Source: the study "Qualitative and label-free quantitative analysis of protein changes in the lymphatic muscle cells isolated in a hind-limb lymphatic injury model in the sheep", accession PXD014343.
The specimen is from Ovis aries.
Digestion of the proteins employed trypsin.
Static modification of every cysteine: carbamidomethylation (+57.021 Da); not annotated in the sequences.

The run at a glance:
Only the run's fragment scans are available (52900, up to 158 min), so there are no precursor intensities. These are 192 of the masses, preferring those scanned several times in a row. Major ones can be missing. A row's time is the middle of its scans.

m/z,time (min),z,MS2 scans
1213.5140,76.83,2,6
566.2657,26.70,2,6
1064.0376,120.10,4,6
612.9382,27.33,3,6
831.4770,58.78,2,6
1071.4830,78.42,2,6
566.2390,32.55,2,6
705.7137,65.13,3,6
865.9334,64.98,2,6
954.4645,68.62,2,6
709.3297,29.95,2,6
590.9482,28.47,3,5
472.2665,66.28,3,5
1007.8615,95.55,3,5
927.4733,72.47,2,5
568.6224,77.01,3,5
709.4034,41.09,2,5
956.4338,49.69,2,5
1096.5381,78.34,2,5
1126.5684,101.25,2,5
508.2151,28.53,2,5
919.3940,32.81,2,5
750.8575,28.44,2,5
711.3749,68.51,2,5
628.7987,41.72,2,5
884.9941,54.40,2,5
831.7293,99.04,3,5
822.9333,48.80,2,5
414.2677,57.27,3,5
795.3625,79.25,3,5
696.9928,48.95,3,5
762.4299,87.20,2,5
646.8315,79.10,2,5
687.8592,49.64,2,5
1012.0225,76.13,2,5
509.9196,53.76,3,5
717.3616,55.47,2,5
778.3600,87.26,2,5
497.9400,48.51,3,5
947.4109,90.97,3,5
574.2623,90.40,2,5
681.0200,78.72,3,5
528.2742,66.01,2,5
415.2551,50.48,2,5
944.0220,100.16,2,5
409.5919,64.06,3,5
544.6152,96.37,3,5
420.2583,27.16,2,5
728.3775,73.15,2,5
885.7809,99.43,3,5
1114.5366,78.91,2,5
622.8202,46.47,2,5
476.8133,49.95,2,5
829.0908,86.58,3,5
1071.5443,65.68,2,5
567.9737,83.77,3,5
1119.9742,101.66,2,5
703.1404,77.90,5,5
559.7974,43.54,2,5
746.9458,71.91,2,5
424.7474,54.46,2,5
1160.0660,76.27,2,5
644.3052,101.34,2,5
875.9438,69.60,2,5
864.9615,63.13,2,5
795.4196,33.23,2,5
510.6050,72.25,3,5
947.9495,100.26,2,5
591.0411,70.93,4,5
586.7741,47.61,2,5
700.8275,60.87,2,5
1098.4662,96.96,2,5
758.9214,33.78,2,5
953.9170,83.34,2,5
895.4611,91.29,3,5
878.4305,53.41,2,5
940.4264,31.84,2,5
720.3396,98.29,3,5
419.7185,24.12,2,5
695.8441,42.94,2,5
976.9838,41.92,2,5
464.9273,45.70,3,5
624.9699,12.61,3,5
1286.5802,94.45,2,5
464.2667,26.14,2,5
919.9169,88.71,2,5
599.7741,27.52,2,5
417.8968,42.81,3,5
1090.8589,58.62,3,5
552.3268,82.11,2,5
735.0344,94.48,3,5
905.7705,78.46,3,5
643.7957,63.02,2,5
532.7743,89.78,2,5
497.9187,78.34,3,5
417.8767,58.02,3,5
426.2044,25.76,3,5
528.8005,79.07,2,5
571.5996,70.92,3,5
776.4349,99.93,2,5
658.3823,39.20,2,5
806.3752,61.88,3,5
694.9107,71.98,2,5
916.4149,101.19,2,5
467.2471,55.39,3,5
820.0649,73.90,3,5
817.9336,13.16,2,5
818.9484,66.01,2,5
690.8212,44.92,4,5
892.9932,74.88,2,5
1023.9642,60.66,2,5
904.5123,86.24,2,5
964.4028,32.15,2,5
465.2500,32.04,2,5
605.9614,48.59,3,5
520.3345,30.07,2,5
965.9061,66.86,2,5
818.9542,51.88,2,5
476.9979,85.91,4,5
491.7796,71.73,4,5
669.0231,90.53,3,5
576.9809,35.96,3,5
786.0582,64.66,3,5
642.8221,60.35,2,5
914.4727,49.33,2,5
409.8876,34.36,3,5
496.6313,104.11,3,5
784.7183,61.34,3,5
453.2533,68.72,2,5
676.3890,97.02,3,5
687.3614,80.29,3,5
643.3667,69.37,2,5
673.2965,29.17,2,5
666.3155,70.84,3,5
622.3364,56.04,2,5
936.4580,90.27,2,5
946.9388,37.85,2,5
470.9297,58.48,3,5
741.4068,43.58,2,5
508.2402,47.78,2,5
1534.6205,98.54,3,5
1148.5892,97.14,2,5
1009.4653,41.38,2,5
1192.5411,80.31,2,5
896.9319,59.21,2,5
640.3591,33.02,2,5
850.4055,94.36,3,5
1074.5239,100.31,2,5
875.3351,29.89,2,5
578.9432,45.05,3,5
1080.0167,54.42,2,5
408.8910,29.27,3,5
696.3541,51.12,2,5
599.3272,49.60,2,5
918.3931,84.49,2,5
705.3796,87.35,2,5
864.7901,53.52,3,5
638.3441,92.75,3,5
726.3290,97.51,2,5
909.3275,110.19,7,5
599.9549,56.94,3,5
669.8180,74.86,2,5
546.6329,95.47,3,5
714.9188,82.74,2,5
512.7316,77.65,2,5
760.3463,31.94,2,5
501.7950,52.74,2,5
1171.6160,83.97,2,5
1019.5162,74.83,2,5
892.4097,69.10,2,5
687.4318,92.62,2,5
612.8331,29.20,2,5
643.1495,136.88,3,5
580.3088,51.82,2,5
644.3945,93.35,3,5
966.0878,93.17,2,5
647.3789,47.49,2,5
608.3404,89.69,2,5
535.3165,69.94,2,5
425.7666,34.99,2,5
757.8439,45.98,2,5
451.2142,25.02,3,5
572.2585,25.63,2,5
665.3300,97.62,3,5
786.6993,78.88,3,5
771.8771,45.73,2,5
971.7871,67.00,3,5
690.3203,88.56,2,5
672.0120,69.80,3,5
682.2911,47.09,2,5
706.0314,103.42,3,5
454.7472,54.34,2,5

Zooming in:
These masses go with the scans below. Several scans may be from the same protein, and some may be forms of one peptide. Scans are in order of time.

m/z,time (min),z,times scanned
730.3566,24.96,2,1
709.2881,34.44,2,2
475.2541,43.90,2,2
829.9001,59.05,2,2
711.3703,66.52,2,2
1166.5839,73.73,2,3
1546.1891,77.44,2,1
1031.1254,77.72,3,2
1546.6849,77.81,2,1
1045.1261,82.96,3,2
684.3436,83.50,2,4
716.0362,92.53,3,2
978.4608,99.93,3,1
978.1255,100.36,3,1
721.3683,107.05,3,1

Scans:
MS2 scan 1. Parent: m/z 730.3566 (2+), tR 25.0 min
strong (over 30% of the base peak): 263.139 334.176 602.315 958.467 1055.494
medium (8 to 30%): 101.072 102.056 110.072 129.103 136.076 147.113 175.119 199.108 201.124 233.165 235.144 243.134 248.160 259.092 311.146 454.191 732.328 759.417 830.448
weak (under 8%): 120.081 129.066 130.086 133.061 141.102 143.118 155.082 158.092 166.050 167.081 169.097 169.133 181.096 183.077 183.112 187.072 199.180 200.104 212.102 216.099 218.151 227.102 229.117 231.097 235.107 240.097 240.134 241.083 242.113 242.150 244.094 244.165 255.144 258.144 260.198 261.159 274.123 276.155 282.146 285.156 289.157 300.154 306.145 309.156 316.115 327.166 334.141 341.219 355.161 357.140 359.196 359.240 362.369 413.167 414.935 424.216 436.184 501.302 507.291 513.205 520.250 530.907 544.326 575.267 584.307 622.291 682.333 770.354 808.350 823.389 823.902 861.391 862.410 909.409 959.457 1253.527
Explained peaks: 147.113 (y_1); 248.160 (y_2); 602.315 (y_6); 861.391 (y_9); 1055.494 (y_11); 263.139 (b_2); 334.176 (b_3); 129.103 (y_1-H2O); 130.086 (y_1-NH3); 359.196 (y_3-H2O); 584.307 (y_6-H2O); 235.144 (a_2); 101.072 (internal AG-CO); 129.066 (internal AG); 141.102 (internal AP-CO); 169.097 (internal AP); 187.072 (internal GE); 231.097 (internal ET); 235.107 (internal YA); 240.134 (internal AAP); 242.113 (internal PSG); 282.146 (internal PPS); 306.145 (internal YAA); 355.161 (internal PAGE); 357.140 (internal PSGD); 454.191 (internal PPSGD); 102.056 (imm. E); 136.076 (imm. Y)
Ranked matches:
1) VYAAPPSGDPAGETK [0.99]
Protein: Phosphohistidine phosphatase 1 (PHPT1, A0AC11EDD6)

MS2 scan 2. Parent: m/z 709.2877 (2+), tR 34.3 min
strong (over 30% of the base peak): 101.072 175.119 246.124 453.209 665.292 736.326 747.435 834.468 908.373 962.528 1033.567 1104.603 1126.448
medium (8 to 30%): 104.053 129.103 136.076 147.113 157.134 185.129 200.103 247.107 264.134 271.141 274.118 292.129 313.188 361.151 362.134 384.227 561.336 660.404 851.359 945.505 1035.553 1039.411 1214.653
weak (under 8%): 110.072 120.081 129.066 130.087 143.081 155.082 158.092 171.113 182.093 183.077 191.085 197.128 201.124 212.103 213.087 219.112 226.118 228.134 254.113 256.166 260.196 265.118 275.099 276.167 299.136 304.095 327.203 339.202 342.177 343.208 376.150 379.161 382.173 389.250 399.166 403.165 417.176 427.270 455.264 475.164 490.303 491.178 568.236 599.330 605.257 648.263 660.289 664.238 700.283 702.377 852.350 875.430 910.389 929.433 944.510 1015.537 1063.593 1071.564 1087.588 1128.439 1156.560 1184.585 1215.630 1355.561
Explained peaks: 175.119 (y_1); 453.209 (y_3); 568.236 (y_4); 665.292 (y_5); 736.326 (y_6); 851.359 (y_7); 908.373 (y_8); 1039.411 (y_9); 1126.448 (y_10); 292.129 (b_2); 379.161 (b_3); 1128.439 (b_10); 158.092 (y_1-NH3); 648.263 (y_5-NH3); 417.176 (y_7-H2O++); 274.118 (b_2-H2O); 275.099 (b_2-NH3); 361.151 (b_3-H2O); 362.134 (b_3-NH3); 664.238 (b_6-H2O); 101.072 (a_1); 264.134 (a_2); 700.283 (p-H2O++); 304.095 (internal MGD); 376.150 (internal PDY); 491.178 (internal PDYD); 104.053 (imm. M); 136.076 (imm. Y)
Ranked matches:
1) QYSMGDAPDYDR [0.99]
Protein: Uncharacterized protein (LOC114116333, A0AC11B8Z4)

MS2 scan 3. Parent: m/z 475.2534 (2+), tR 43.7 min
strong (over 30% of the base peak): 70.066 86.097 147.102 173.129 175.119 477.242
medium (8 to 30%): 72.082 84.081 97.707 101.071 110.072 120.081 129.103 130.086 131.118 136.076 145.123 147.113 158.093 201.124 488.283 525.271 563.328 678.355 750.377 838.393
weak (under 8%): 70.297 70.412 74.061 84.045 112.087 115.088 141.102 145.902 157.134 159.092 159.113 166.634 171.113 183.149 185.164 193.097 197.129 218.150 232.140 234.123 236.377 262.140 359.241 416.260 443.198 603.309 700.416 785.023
Explained peaks: no assignments
Ranked matches: unidentified

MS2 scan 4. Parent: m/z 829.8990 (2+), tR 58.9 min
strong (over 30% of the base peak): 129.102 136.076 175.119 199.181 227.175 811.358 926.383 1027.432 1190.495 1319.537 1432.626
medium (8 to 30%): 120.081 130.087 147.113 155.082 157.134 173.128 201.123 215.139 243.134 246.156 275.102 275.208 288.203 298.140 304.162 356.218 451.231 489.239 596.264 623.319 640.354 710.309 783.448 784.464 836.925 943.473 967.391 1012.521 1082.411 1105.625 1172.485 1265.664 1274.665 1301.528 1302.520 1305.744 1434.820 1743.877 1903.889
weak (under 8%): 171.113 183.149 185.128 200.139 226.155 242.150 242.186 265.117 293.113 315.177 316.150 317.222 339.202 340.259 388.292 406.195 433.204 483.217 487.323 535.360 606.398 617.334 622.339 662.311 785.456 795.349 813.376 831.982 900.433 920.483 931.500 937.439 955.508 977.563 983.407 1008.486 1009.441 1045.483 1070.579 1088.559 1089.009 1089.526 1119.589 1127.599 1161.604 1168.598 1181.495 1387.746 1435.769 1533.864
Explained peaks: 175.119 (y_1); 304.162 (y_2); 433.204 (y_3); 596.264 (y_4); 710.309 (y_5); 811.358 (y_6); 926.383 (y_7); 1027.432 (y_8); 1190.495 (y_9); 1319.537 (y_10); 1432.626 (y_11); 227.175 (b_2); 340.259 (b_3); 1172.485 (y_9-H2O); 1301.528 (y_10-H2O); 1302.520 (y_10-NH3); 199.181 (a_2); 215.139 (internal LE-CO); 243.134 (internal LE); 265.117 (internal YT); 275.102 (internal EY-H2O); 293.113 (internal EY); 356.218 (internal LLE); 406.195 (internal LEY); 136.076 (imm. Y)
Ranked matches:
1) LLLEYTDTNYEER [0.99]
Protein: Uncharacterized protein (LOC114116333, A0AC11B8Z4)

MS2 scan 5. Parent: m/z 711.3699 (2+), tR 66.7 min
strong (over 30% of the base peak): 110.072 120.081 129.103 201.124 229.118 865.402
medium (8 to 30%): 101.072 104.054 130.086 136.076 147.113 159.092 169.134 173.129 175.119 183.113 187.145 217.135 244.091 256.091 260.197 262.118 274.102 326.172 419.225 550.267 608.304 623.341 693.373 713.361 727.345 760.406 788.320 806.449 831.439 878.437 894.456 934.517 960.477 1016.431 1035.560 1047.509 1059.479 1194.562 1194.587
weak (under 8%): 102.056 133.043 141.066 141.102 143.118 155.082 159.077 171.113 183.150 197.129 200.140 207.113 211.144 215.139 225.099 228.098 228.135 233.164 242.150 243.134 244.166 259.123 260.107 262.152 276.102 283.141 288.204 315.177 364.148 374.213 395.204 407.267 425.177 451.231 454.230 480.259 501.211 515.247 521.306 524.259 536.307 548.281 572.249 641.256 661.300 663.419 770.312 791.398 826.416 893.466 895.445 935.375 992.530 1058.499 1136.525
Explained peaks: 175.119 (y_1); 262.152 (y_2); 480.259 (y_4); 693.373 (y_6); 806.449 (y_7); 934.517 (y_8); 1035.560 (y_9); 274.102 (b_3); 256.091 (b_3-H2O); 101.072 (imm. Q); 120.081 (imm. F)
Ranked matches:
1) DGTLTQLNVAFSR [0.99]
Protein: Cytochrome p450 oxidoreductase (POR, A0AC11CHD9)
Further peaks fit a co-eluting peptide: DLFSEAHSEFLK, charge 2, m/z 711.85; its peaks: 147.113 (y_1); 229.118 (b_2); 260.197 (y_2); 407.267 (y_3); 536.307 (y_4); 623.341 (y_5); 760.406 (y_6); 831.439 (y_7); 960.477 (y_8); 1016.431 (b_9); 1047.509 (y_9); 1194.587 (y_10)

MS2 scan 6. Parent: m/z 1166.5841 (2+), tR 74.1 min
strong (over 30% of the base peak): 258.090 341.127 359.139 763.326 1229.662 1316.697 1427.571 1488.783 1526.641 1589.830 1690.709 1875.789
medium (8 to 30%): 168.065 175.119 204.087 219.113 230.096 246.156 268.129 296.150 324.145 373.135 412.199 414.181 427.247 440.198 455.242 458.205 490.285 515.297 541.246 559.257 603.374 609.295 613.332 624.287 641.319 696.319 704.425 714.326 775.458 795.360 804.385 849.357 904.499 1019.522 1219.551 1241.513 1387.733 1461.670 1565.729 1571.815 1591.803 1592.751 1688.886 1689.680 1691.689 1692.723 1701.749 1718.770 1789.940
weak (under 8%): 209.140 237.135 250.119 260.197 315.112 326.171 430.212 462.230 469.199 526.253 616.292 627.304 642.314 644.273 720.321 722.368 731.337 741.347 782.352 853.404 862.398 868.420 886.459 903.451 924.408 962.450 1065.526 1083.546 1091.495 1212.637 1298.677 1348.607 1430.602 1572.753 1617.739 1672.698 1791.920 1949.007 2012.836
Explained peaks: 260.197 (y_2); 490.285 (y_4); 603.374 (y_5); 704.425 (y_6); 775.458 (y_7); 904.499 (y_8); 1019.522 (y_9); 1229.662 (y_11); 1316.697 (y_12); 1387.733 (y_13); 1488.783 (y_14); 1589.830 (y_15); 1688.886 (y_16); 1789.940 (y_17); 644.273 (b_6); 1212.637 (y_11-NH3); 1298.677 (y_12-H2O); 1571.815 (y_15-H2O); 268.129 (b_3-H2O); 326.171 (internal EVP); 341.127 (internal PCT-H2O); 359.139 (internal PCT); 458.205 (internal VPCT); 526.253 (internal PLDEA); 559.257 (internal PCTVT)
Ranked matches:
1) GEVPCTVTTASPLDEATLTELK [0.99]
Protein: ATP synthase peripheral stalk subunit OSCP, mitochondrial (JEQ12_001161, A0A836D8K3)
Further peaks fit a co-eluting peptide: AFVHWYVGEGMEEGEFSEAR, charge 2, m/z 1165.51; its peaks: 175.119 (y_1); 219.113 (b_2); 246.156 (y_2); 455.242 (b_4); 462.230 (y_4); 641.319 (b_5); 795.360 (y_7); 804.385 (b_6); 903.451 (b_7); 924.408 (y_8); 1241.513 (y_11); 1427.571 (y_13); 1526.641 (y_14); 1875.789 (y_16); 2012.836 (y_17)

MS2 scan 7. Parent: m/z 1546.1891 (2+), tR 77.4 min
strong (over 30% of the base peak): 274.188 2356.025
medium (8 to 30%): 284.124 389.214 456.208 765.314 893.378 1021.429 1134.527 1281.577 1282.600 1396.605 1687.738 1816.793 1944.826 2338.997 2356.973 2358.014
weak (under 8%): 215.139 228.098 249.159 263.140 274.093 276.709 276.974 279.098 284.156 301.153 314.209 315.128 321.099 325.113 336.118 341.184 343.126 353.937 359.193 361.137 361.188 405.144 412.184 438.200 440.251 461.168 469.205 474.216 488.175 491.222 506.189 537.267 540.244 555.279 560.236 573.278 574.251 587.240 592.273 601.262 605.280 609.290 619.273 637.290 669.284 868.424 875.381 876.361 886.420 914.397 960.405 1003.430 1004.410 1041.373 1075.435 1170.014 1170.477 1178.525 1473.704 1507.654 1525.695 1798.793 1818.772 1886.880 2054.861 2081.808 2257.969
Explained peaks: 274.188 (y_2); 389.214 (y_3); 605.280 (y_5); 765.314 (y_6); 893.378 (y_7); 1021.429 (y_8); 1134.527 (y_9); 1281.577 (y_10); 1396.605 (y_11); 1687.738 (y_13); 1816.793 (y_14); 1944.826 (y_16); 2356.025 (y_20); 1178.525 (y_20++); 279.098 (b_2); 336.118 (b_3); 637.290 (b_6); 875.381 (y_7-H2O); 876.361 (y_7-NH3); 1003.430 (y_8-H2O); 1004.410 (y_8-NH3); 1507.654 (y_12-NH3); 1798.793 (y_14-H2O); 2054.861 (y_17-H2O); 2338.997 (y_20-NH3); 1170.014 (y_20-NH3++); 405.144 (b_4-H2O); 506.189 (b_5-H2O); 619.273 (b_6-H2O); 609.290 (a_6); 215.139 (internal TI); 284.124 (internal PGE); 314.209 (internal TIV); 315.128 (internal GEQ); 359.193 (internal GSTI); 361.137 (internal DGST); 412.184 (internal PGEQ); 469.205 (internal PGEQG); 540.244 (internal PGEQGA)
Ranked matches:
1) YDGSTIVPGEQGAEYQDFIQQCTDDVR [0.99]
Protein: Coactosin like F-actin binding protein 1 (COTL1, A0AC11B638)

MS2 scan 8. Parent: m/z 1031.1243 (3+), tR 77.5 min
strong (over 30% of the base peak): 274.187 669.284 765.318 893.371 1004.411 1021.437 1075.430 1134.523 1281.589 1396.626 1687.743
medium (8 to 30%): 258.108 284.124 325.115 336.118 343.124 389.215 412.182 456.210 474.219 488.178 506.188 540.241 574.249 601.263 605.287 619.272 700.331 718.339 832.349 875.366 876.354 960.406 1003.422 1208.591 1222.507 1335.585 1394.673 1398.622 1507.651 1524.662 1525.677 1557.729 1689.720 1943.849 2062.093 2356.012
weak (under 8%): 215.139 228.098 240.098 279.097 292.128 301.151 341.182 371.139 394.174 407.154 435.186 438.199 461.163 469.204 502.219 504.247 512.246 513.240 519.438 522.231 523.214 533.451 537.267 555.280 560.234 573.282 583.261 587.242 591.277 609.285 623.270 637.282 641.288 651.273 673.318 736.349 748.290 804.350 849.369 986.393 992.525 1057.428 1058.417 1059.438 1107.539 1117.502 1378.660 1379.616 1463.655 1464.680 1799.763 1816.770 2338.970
The same neutral mass as scan 7, at another charge and at about the same time. Recurring here: scan 7's y_7, y_8, y_9, y_10, y_11, y_13, y_14 and y_20.
Explained peaks: 274.187 (y_2); 389.215 (y_3); 504.247 (y_4); 605.287 (y_5); 765.318 (y_6); 893.371 (y_7); 1021.437 (y_8); 1134.523 (y_9); 1281.589 (y_10); 641.288 (y_10++); 1396.626 (y_11); 1524.662 (y_12); 1687.743 (y_13); 1816.770 (y_14); 2356.012 (y_20); 279.097 (b_2); 336.118 (b_3); 637.282 (b_6); 736.349 (b_7); 748.290 (y_6-NH3); 875.366 (y_7-H2O); 876.354 (y_7-NH3); 1003.422 (y_8-H2O); 1004.411 (y_8-NH3); 502.219 (y_8-H2O++); 1117.502 (y_9-NH3); 1507.651 (y_12-NH3); 1799.763 (y_14-NH3); 2338.970 (y_20-NH3); 1398.622 (y_25-NH3++); 506.188 (b_5-H2O); 619.272 (b_6-H2O); 718.339 (b_7-H2O); 609.285 (a_6); 215.139 (internal TI); 240.098 (internal EQ-H2O); 258.108 (internal EQ); 284.124 (internal PGE); 292.128 (internal YQ); 407.154 (internal YQD); 412.182 (internal PGEQ); 469.204 (internal PGEQG); 540.241 (internal PGEQGA); 1525.677 (y_12 M+1)
Ranked matches:
1) YDGSTIVPGEQGAEYQDFIQQCTDDVR [0.99]
Protein: Coactosin like F-actin binding protein 1 (COTL1, A0AC11B638)

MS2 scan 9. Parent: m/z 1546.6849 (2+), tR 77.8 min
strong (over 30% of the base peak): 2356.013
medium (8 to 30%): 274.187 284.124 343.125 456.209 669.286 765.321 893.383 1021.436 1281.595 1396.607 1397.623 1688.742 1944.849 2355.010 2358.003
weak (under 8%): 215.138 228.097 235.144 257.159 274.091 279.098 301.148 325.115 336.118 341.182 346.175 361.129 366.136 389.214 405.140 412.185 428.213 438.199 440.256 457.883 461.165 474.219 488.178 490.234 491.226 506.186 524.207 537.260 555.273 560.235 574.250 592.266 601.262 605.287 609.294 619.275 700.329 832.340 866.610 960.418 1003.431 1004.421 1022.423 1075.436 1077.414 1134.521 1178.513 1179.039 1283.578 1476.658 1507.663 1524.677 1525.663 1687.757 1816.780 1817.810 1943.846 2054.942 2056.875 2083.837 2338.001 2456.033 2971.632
Explained peaks: 274.187 (y_2); 389.214 (y_3); 605.287 (y_5); 765.321 (y_6); 893.383 (y_7); 1021.436 (y_8); 1134.521 (y_9); 1281.595 (y_10); 1396.607 (y_11); 1524.677 (y_12); 1816.780 (y_14); 1944.849 (y_16); 2356.013 (y_20); 1178.513 (y_20++); 279.098 (b_2); 336.118 (b_3); 257.159 (y_2-NH3); 1003.431 (y_8-H2O); 1004.421 (y_8-NH3); 1507.663 (y_12-NH3); 2338.001 (y_20-H2O); 405.140 (b_4-H2O); 506.186 (b_5-H2O); 619.275 (b_6-H2O); 215.138 (internal TI); 284.124 (internal PGE); 412.185 (internal PGEQ)
Ranked matches:
1) YDGSTIVPGEQGAEYQDFIQQCTDDVR with an M+1 precursor [0.99]
Protein: Coactosin like F-actin binding protein 1 (COTL1, A0AC11B638)

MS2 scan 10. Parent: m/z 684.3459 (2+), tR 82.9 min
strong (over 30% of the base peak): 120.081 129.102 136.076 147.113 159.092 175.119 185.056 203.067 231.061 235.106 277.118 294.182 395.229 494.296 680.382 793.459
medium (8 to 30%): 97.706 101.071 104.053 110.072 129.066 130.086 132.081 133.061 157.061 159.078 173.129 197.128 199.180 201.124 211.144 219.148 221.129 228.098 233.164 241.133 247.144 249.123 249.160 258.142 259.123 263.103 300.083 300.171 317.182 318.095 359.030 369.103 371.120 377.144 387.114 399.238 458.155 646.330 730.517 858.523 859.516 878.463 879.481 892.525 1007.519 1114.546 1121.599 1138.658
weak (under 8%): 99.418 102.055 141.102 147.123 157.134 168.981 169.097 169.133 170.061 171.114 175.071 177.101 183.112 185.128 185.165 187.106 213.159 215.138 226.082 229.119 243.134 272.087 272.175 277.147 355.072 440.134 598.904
Explained peaks: 147.113 (y_1); 294.182 (y_2); 395.229 (y_3); 494.296 (y_4); 680.382 (y_5); 793.459 (y_6); 892.525 (y_7); 231.061 (b_2); 318.095 (b_3); 129.102 (y_1-H2O); 130.086 (y_1-NH3); 300.083 (b_3-H2O); 387.114 (b_4-H2O); 458.155 (b_5-H2O); 203.067 (a_2); 157.061 (internal SS-H2O); 159.078 (internal SA); 171.114 (internal AV); 173.129 (internal VT-CO); 175.071 (internal SS); 183.112 (internal VT-H2O); 185.165 (internal VI-CO); 201.124 (internal VT); 213.159 (internal VI); 221.129 (internal TF-CO); 249.123 (internal TF); 272.175 (internal IW-CO); 300.171 (internal IW); 399.238 (internal VIW); 120.081 (imm. F); 159.092 (imm. W)
Ranked matches:
1) DDSSAVIWVTFK [0.99]
Protein: Coactosin like F-actin binding protein 1 (COTL1, A0AC11B638)

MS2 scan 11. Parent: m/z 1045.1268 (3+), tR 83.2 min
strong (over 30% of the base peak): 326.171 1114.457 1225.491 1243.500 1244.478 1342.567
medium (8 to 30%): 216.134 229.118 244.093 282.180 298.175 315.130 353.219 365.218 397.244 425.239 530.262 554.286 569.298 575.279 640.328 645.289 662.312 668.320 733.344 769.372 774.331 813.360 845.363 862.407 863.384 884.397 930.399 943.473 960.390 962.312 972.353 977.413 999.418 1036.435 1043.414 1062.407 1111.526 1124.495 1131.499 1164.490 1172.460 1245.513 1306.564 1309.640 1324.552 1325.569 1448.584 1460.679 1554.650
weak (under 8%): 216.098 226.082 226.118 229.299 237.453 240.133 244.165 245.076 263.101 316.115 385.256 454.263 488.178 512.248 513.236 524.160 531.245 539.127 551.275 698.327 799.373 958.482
Explained peaks: 575.279 (y_5); 662.312 (y_6); 733.344 (y_7); 862.407 (y_8); 977.413 (y_9); 1124.495 (y_10); 282.180 (b_3); 353.219 (b_4); 454.263 (b_5); 640.328 (b_7); 769.372 (b_8); 884.397 (b_9); 999.418 (b_10); 1114.457 (b_11); 1243.500 (b_12); 1342.567 (b_13); 1554.650 (b_15); 315.130 (y_3-H2O); 316.115 (y_3-NH3); 645.289 (y_6-NH3); 845.363 (y_8-NH3); 960.390 (y_9-NH3); 1225.491 (b_12-H2O); 1324.552 (b_13-H2O); 216.098 (internal EN-CO); 216.134 (internal SK); 226.082 (internal EN-H2O); 229.118 (internal EV); 244.093 (internal EN); 245.076 (internal ED); 263.101 (internal FD); 326.171 (internal EVP); 425.239 (internal VPDL); 554.286 (internal PDLVE); 668.320 (internal PDLVEN)
Ranked matches:
1) APLATGEEDDDEVPDLVENFDEASKNEAN [0.95]
Protein: Uncharacterized protein (BTF3, A0AC11CG12)

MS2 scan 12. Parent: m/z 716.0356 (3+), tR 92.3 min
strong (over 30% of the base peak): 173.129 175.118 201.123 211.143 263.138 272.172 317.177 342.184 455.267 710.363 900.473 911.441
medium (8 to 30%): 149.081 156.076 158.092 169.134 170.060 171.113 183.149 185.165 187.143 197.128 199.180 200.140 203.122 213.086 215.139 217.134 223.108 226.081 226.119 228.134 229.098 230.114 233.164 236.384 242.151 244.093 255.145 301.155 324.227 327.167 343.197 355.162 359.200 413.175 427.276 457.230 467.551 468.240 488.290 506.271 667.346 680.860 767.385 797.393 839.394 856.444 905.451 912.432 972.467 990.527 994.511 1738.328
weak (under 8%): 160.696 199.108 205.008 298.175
Explained peaks: 175.118 (y_1); 272.172 (y_2); 359.200 (y_3); 506.271 (y_4); 710.363 (y_6); 797.393 (y_7); 911.441 (y_8); 211.143 (b_2); 994.511 (b_9); 158.092 (y_1-NH3); 255.145 (y_2-NH3); 183.149 (a_2)
Ranked matches:
1) LPELQQAVDQINSGFFSPR [0.98]
Protein: Glycogen phosphorylase, brain form (PYGB, Q5MIB6)

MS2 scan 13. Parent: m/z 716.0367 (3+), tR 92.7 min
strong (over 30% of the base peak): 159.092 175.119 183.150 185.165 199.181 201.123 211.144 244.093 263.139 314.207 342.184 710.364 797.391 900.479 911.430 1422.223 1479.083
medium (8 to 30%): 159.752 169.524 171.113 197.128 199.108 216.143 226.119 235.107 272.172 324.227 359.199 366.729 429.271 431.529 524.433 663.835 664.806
The same precursor as scan 12 and at about the same time. Shared peaks include scan 12's b_2, y_1, y_2, y_3, y_6, y_7 and y_8.
Explained peaks: 175.119 (y_1); 272.172 (y_2); 359.199 (y_3); 710.364 (y_6); 797.391 (y_7); 911.430 (y_8); 211.144 (b_2); 183.150 (a_2)
Ranked matches:
1) LPELQQAVDQINSGFFSPR [0.90]
Protein: Glycogen phosphorylase, brain form (PYGB, Q5MIB6)

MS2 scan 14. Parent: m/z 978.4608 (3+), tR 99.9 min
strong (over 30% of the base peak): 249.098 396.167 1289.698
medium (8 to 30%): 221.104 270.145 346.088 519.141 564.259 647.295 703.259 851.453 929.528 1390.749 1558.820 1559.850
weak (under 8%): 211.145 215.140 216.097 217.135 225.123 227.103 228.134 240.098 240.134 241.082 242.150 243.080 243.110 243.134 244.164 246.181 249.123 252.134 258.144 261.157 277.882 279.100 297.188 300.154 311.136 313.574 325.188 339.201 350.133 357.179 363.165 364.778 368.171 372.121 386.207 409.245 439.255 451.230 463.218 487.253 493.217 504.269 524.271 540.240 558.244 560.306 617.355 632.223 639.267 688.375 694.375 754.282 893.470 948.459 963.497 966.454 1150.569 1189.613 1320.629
Explained peaks: 246.181 (y_2); 409.245 (y_3); 524.271 (y_4); 694.375 (y_6); 893.470 (y_8); 1150.569 (y_10); 540.240 (b_5-H2O)
Ranked matches:
1) DVQNTFYDIVAEQGAMEQAQAVDYVK with an M+1 precursor [0.85]
Protein: Cytochrome p450 oxidoreductase (POR, A0AC11CHD9)

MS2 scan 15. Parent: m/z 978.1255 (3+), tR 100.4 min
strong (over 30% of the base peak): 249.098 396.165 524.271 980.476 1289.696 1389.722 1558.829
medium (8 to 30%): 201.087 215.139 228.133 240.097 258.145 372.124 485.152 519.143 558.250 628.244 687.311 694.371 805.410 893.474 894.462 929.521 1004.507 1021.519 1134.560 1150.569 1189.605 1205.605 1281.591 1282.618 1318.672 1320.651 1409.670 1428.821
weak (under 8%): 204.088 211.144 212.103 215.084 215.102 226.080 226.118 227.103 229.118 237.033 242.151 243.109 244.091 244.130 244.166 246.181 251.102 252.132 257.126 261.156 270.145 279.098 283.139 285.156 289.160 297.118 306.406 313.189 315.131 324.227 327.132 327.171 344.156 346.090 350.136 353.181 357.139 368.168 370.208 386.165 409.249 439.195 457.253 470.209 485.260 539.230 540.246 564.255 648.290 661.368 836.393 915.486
Explained peaks: 246.181 (y_2); 409.249 (y_3); 524.271 (y_4); 694.371 (y_6); 893.474 (y_8); 1021.519 (y_9); 1150.569 (y_10); 1281.591 (y_11); 1409.670 (y_13); 215.102 (b_2); 558.250 (b_5); 805.410 (y_7-NH3); 1004.507 (y_9-NH3); 439.195 (b_4-H2O); 540.246 (b_5-H2O); 687.311 (b_6-H2O); 257.126 (internal QGA); 297.118 (internal EQG-H2O); 315.131 (internal EQG); 344.156 (internal QNT); 370.208 (internal AQAV); 386.165 (internal AEQG)
Ranked matches:
1) DVQNTFYDIVAEQGAMEQAQAVDYVK [0.90]
Protein: Cytochrome p450 oxidoreductase (POR, A0AC11CHD9)

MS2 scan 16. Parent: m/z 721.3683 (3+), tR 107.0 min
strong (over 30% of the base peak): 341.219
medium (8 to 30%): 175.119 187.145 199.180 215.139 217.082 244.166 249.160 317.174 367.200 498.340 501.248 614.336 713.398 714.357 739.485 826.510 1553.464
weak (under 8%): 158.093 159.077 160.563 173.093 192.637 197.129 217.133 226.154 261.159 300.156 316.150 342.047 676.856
Explained peaks: no assignments
Ranked matches: unidentified
Several fragments fit a peptide of similar m/z: TDVNKIEEFLEEVLCPPK, charge 3, m/z 720.70; its peaks: 217.082 (b_2); 244.166 (y_2); 316.150 (b_3); 341.219 (y_3); 501.248 (y_4); 614.336 (y_5); 713.398 (y_6)

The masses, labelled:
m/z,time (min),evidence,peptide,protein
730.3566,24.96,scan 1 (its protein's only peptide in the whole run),VYAAPPSGDPAGETK,PHPT1 (rests on one peptide)
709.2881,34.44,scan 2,QYSMGDAPDYDR,Uncharacterized protein (A0AC11B8Z4)
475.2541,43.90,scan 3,unknown,-
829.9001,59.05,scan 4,LLLEYTDTNYEER,Uncharacterized protein (A0AC11B8Z4)
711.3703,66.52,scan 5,DGTLTQLNVAFSR,POR
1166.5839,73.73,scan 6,GEVPCTVTTASPLDEATLTELK,"ATP synthase peripheral stalk subunit OSCP, mitochondrial (A0A836D8K3)"
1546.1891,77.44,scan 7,YDGSTIVPGEQGAEYQDFIQQCTDDVR,COTL1
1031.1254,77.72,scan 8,YDGSTIVPGEQGAEYQDFIQQCTDDVR,COTL1
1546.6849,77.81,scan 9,YDGSTIVPGEQGAEYQDFIQQCTDDVR with an M+1 precursor,COTL1
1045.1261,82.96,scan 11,APLATGEEDDDEVPDLVENFDEASKNEAN,BTF3
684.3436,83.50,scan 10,DDSSAVIWVTFK,COTL1
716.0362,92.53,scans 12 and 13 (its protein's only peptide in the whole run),LPELQQAVDQINSGFFSPR,PYGB (rests on one peptide)
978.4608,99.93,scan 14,DVQNTFYDIVAEQGAMEQAQAVDYVK with an M+1 precursor,POR
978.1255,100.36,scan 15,DVQNTFYDIVAEQGAMEQAQAVDYVK,POR
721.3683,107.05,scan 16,unknown,-

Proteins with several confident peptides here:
- Scans 2 and 4: 2 peptides of Uncharacterized protein (LOC114116333, A0AC11B8Z4). These scans cover residues 19-43 of its 218 residues.
- Scans 5, 14 and 15: 2 peptides of Cytochrome p450 oxidoreductase (POR, A0AC11CHD9). These scans cover residues 694-706 and 748-773 of its 787 residues.
- Scans 7, 8, 9 and 10: 2 peptides of Coactosin like F-actin binding protein 1 (COTL1, A0AC11B638). These scans cover residues 19-57 of its 142 residues.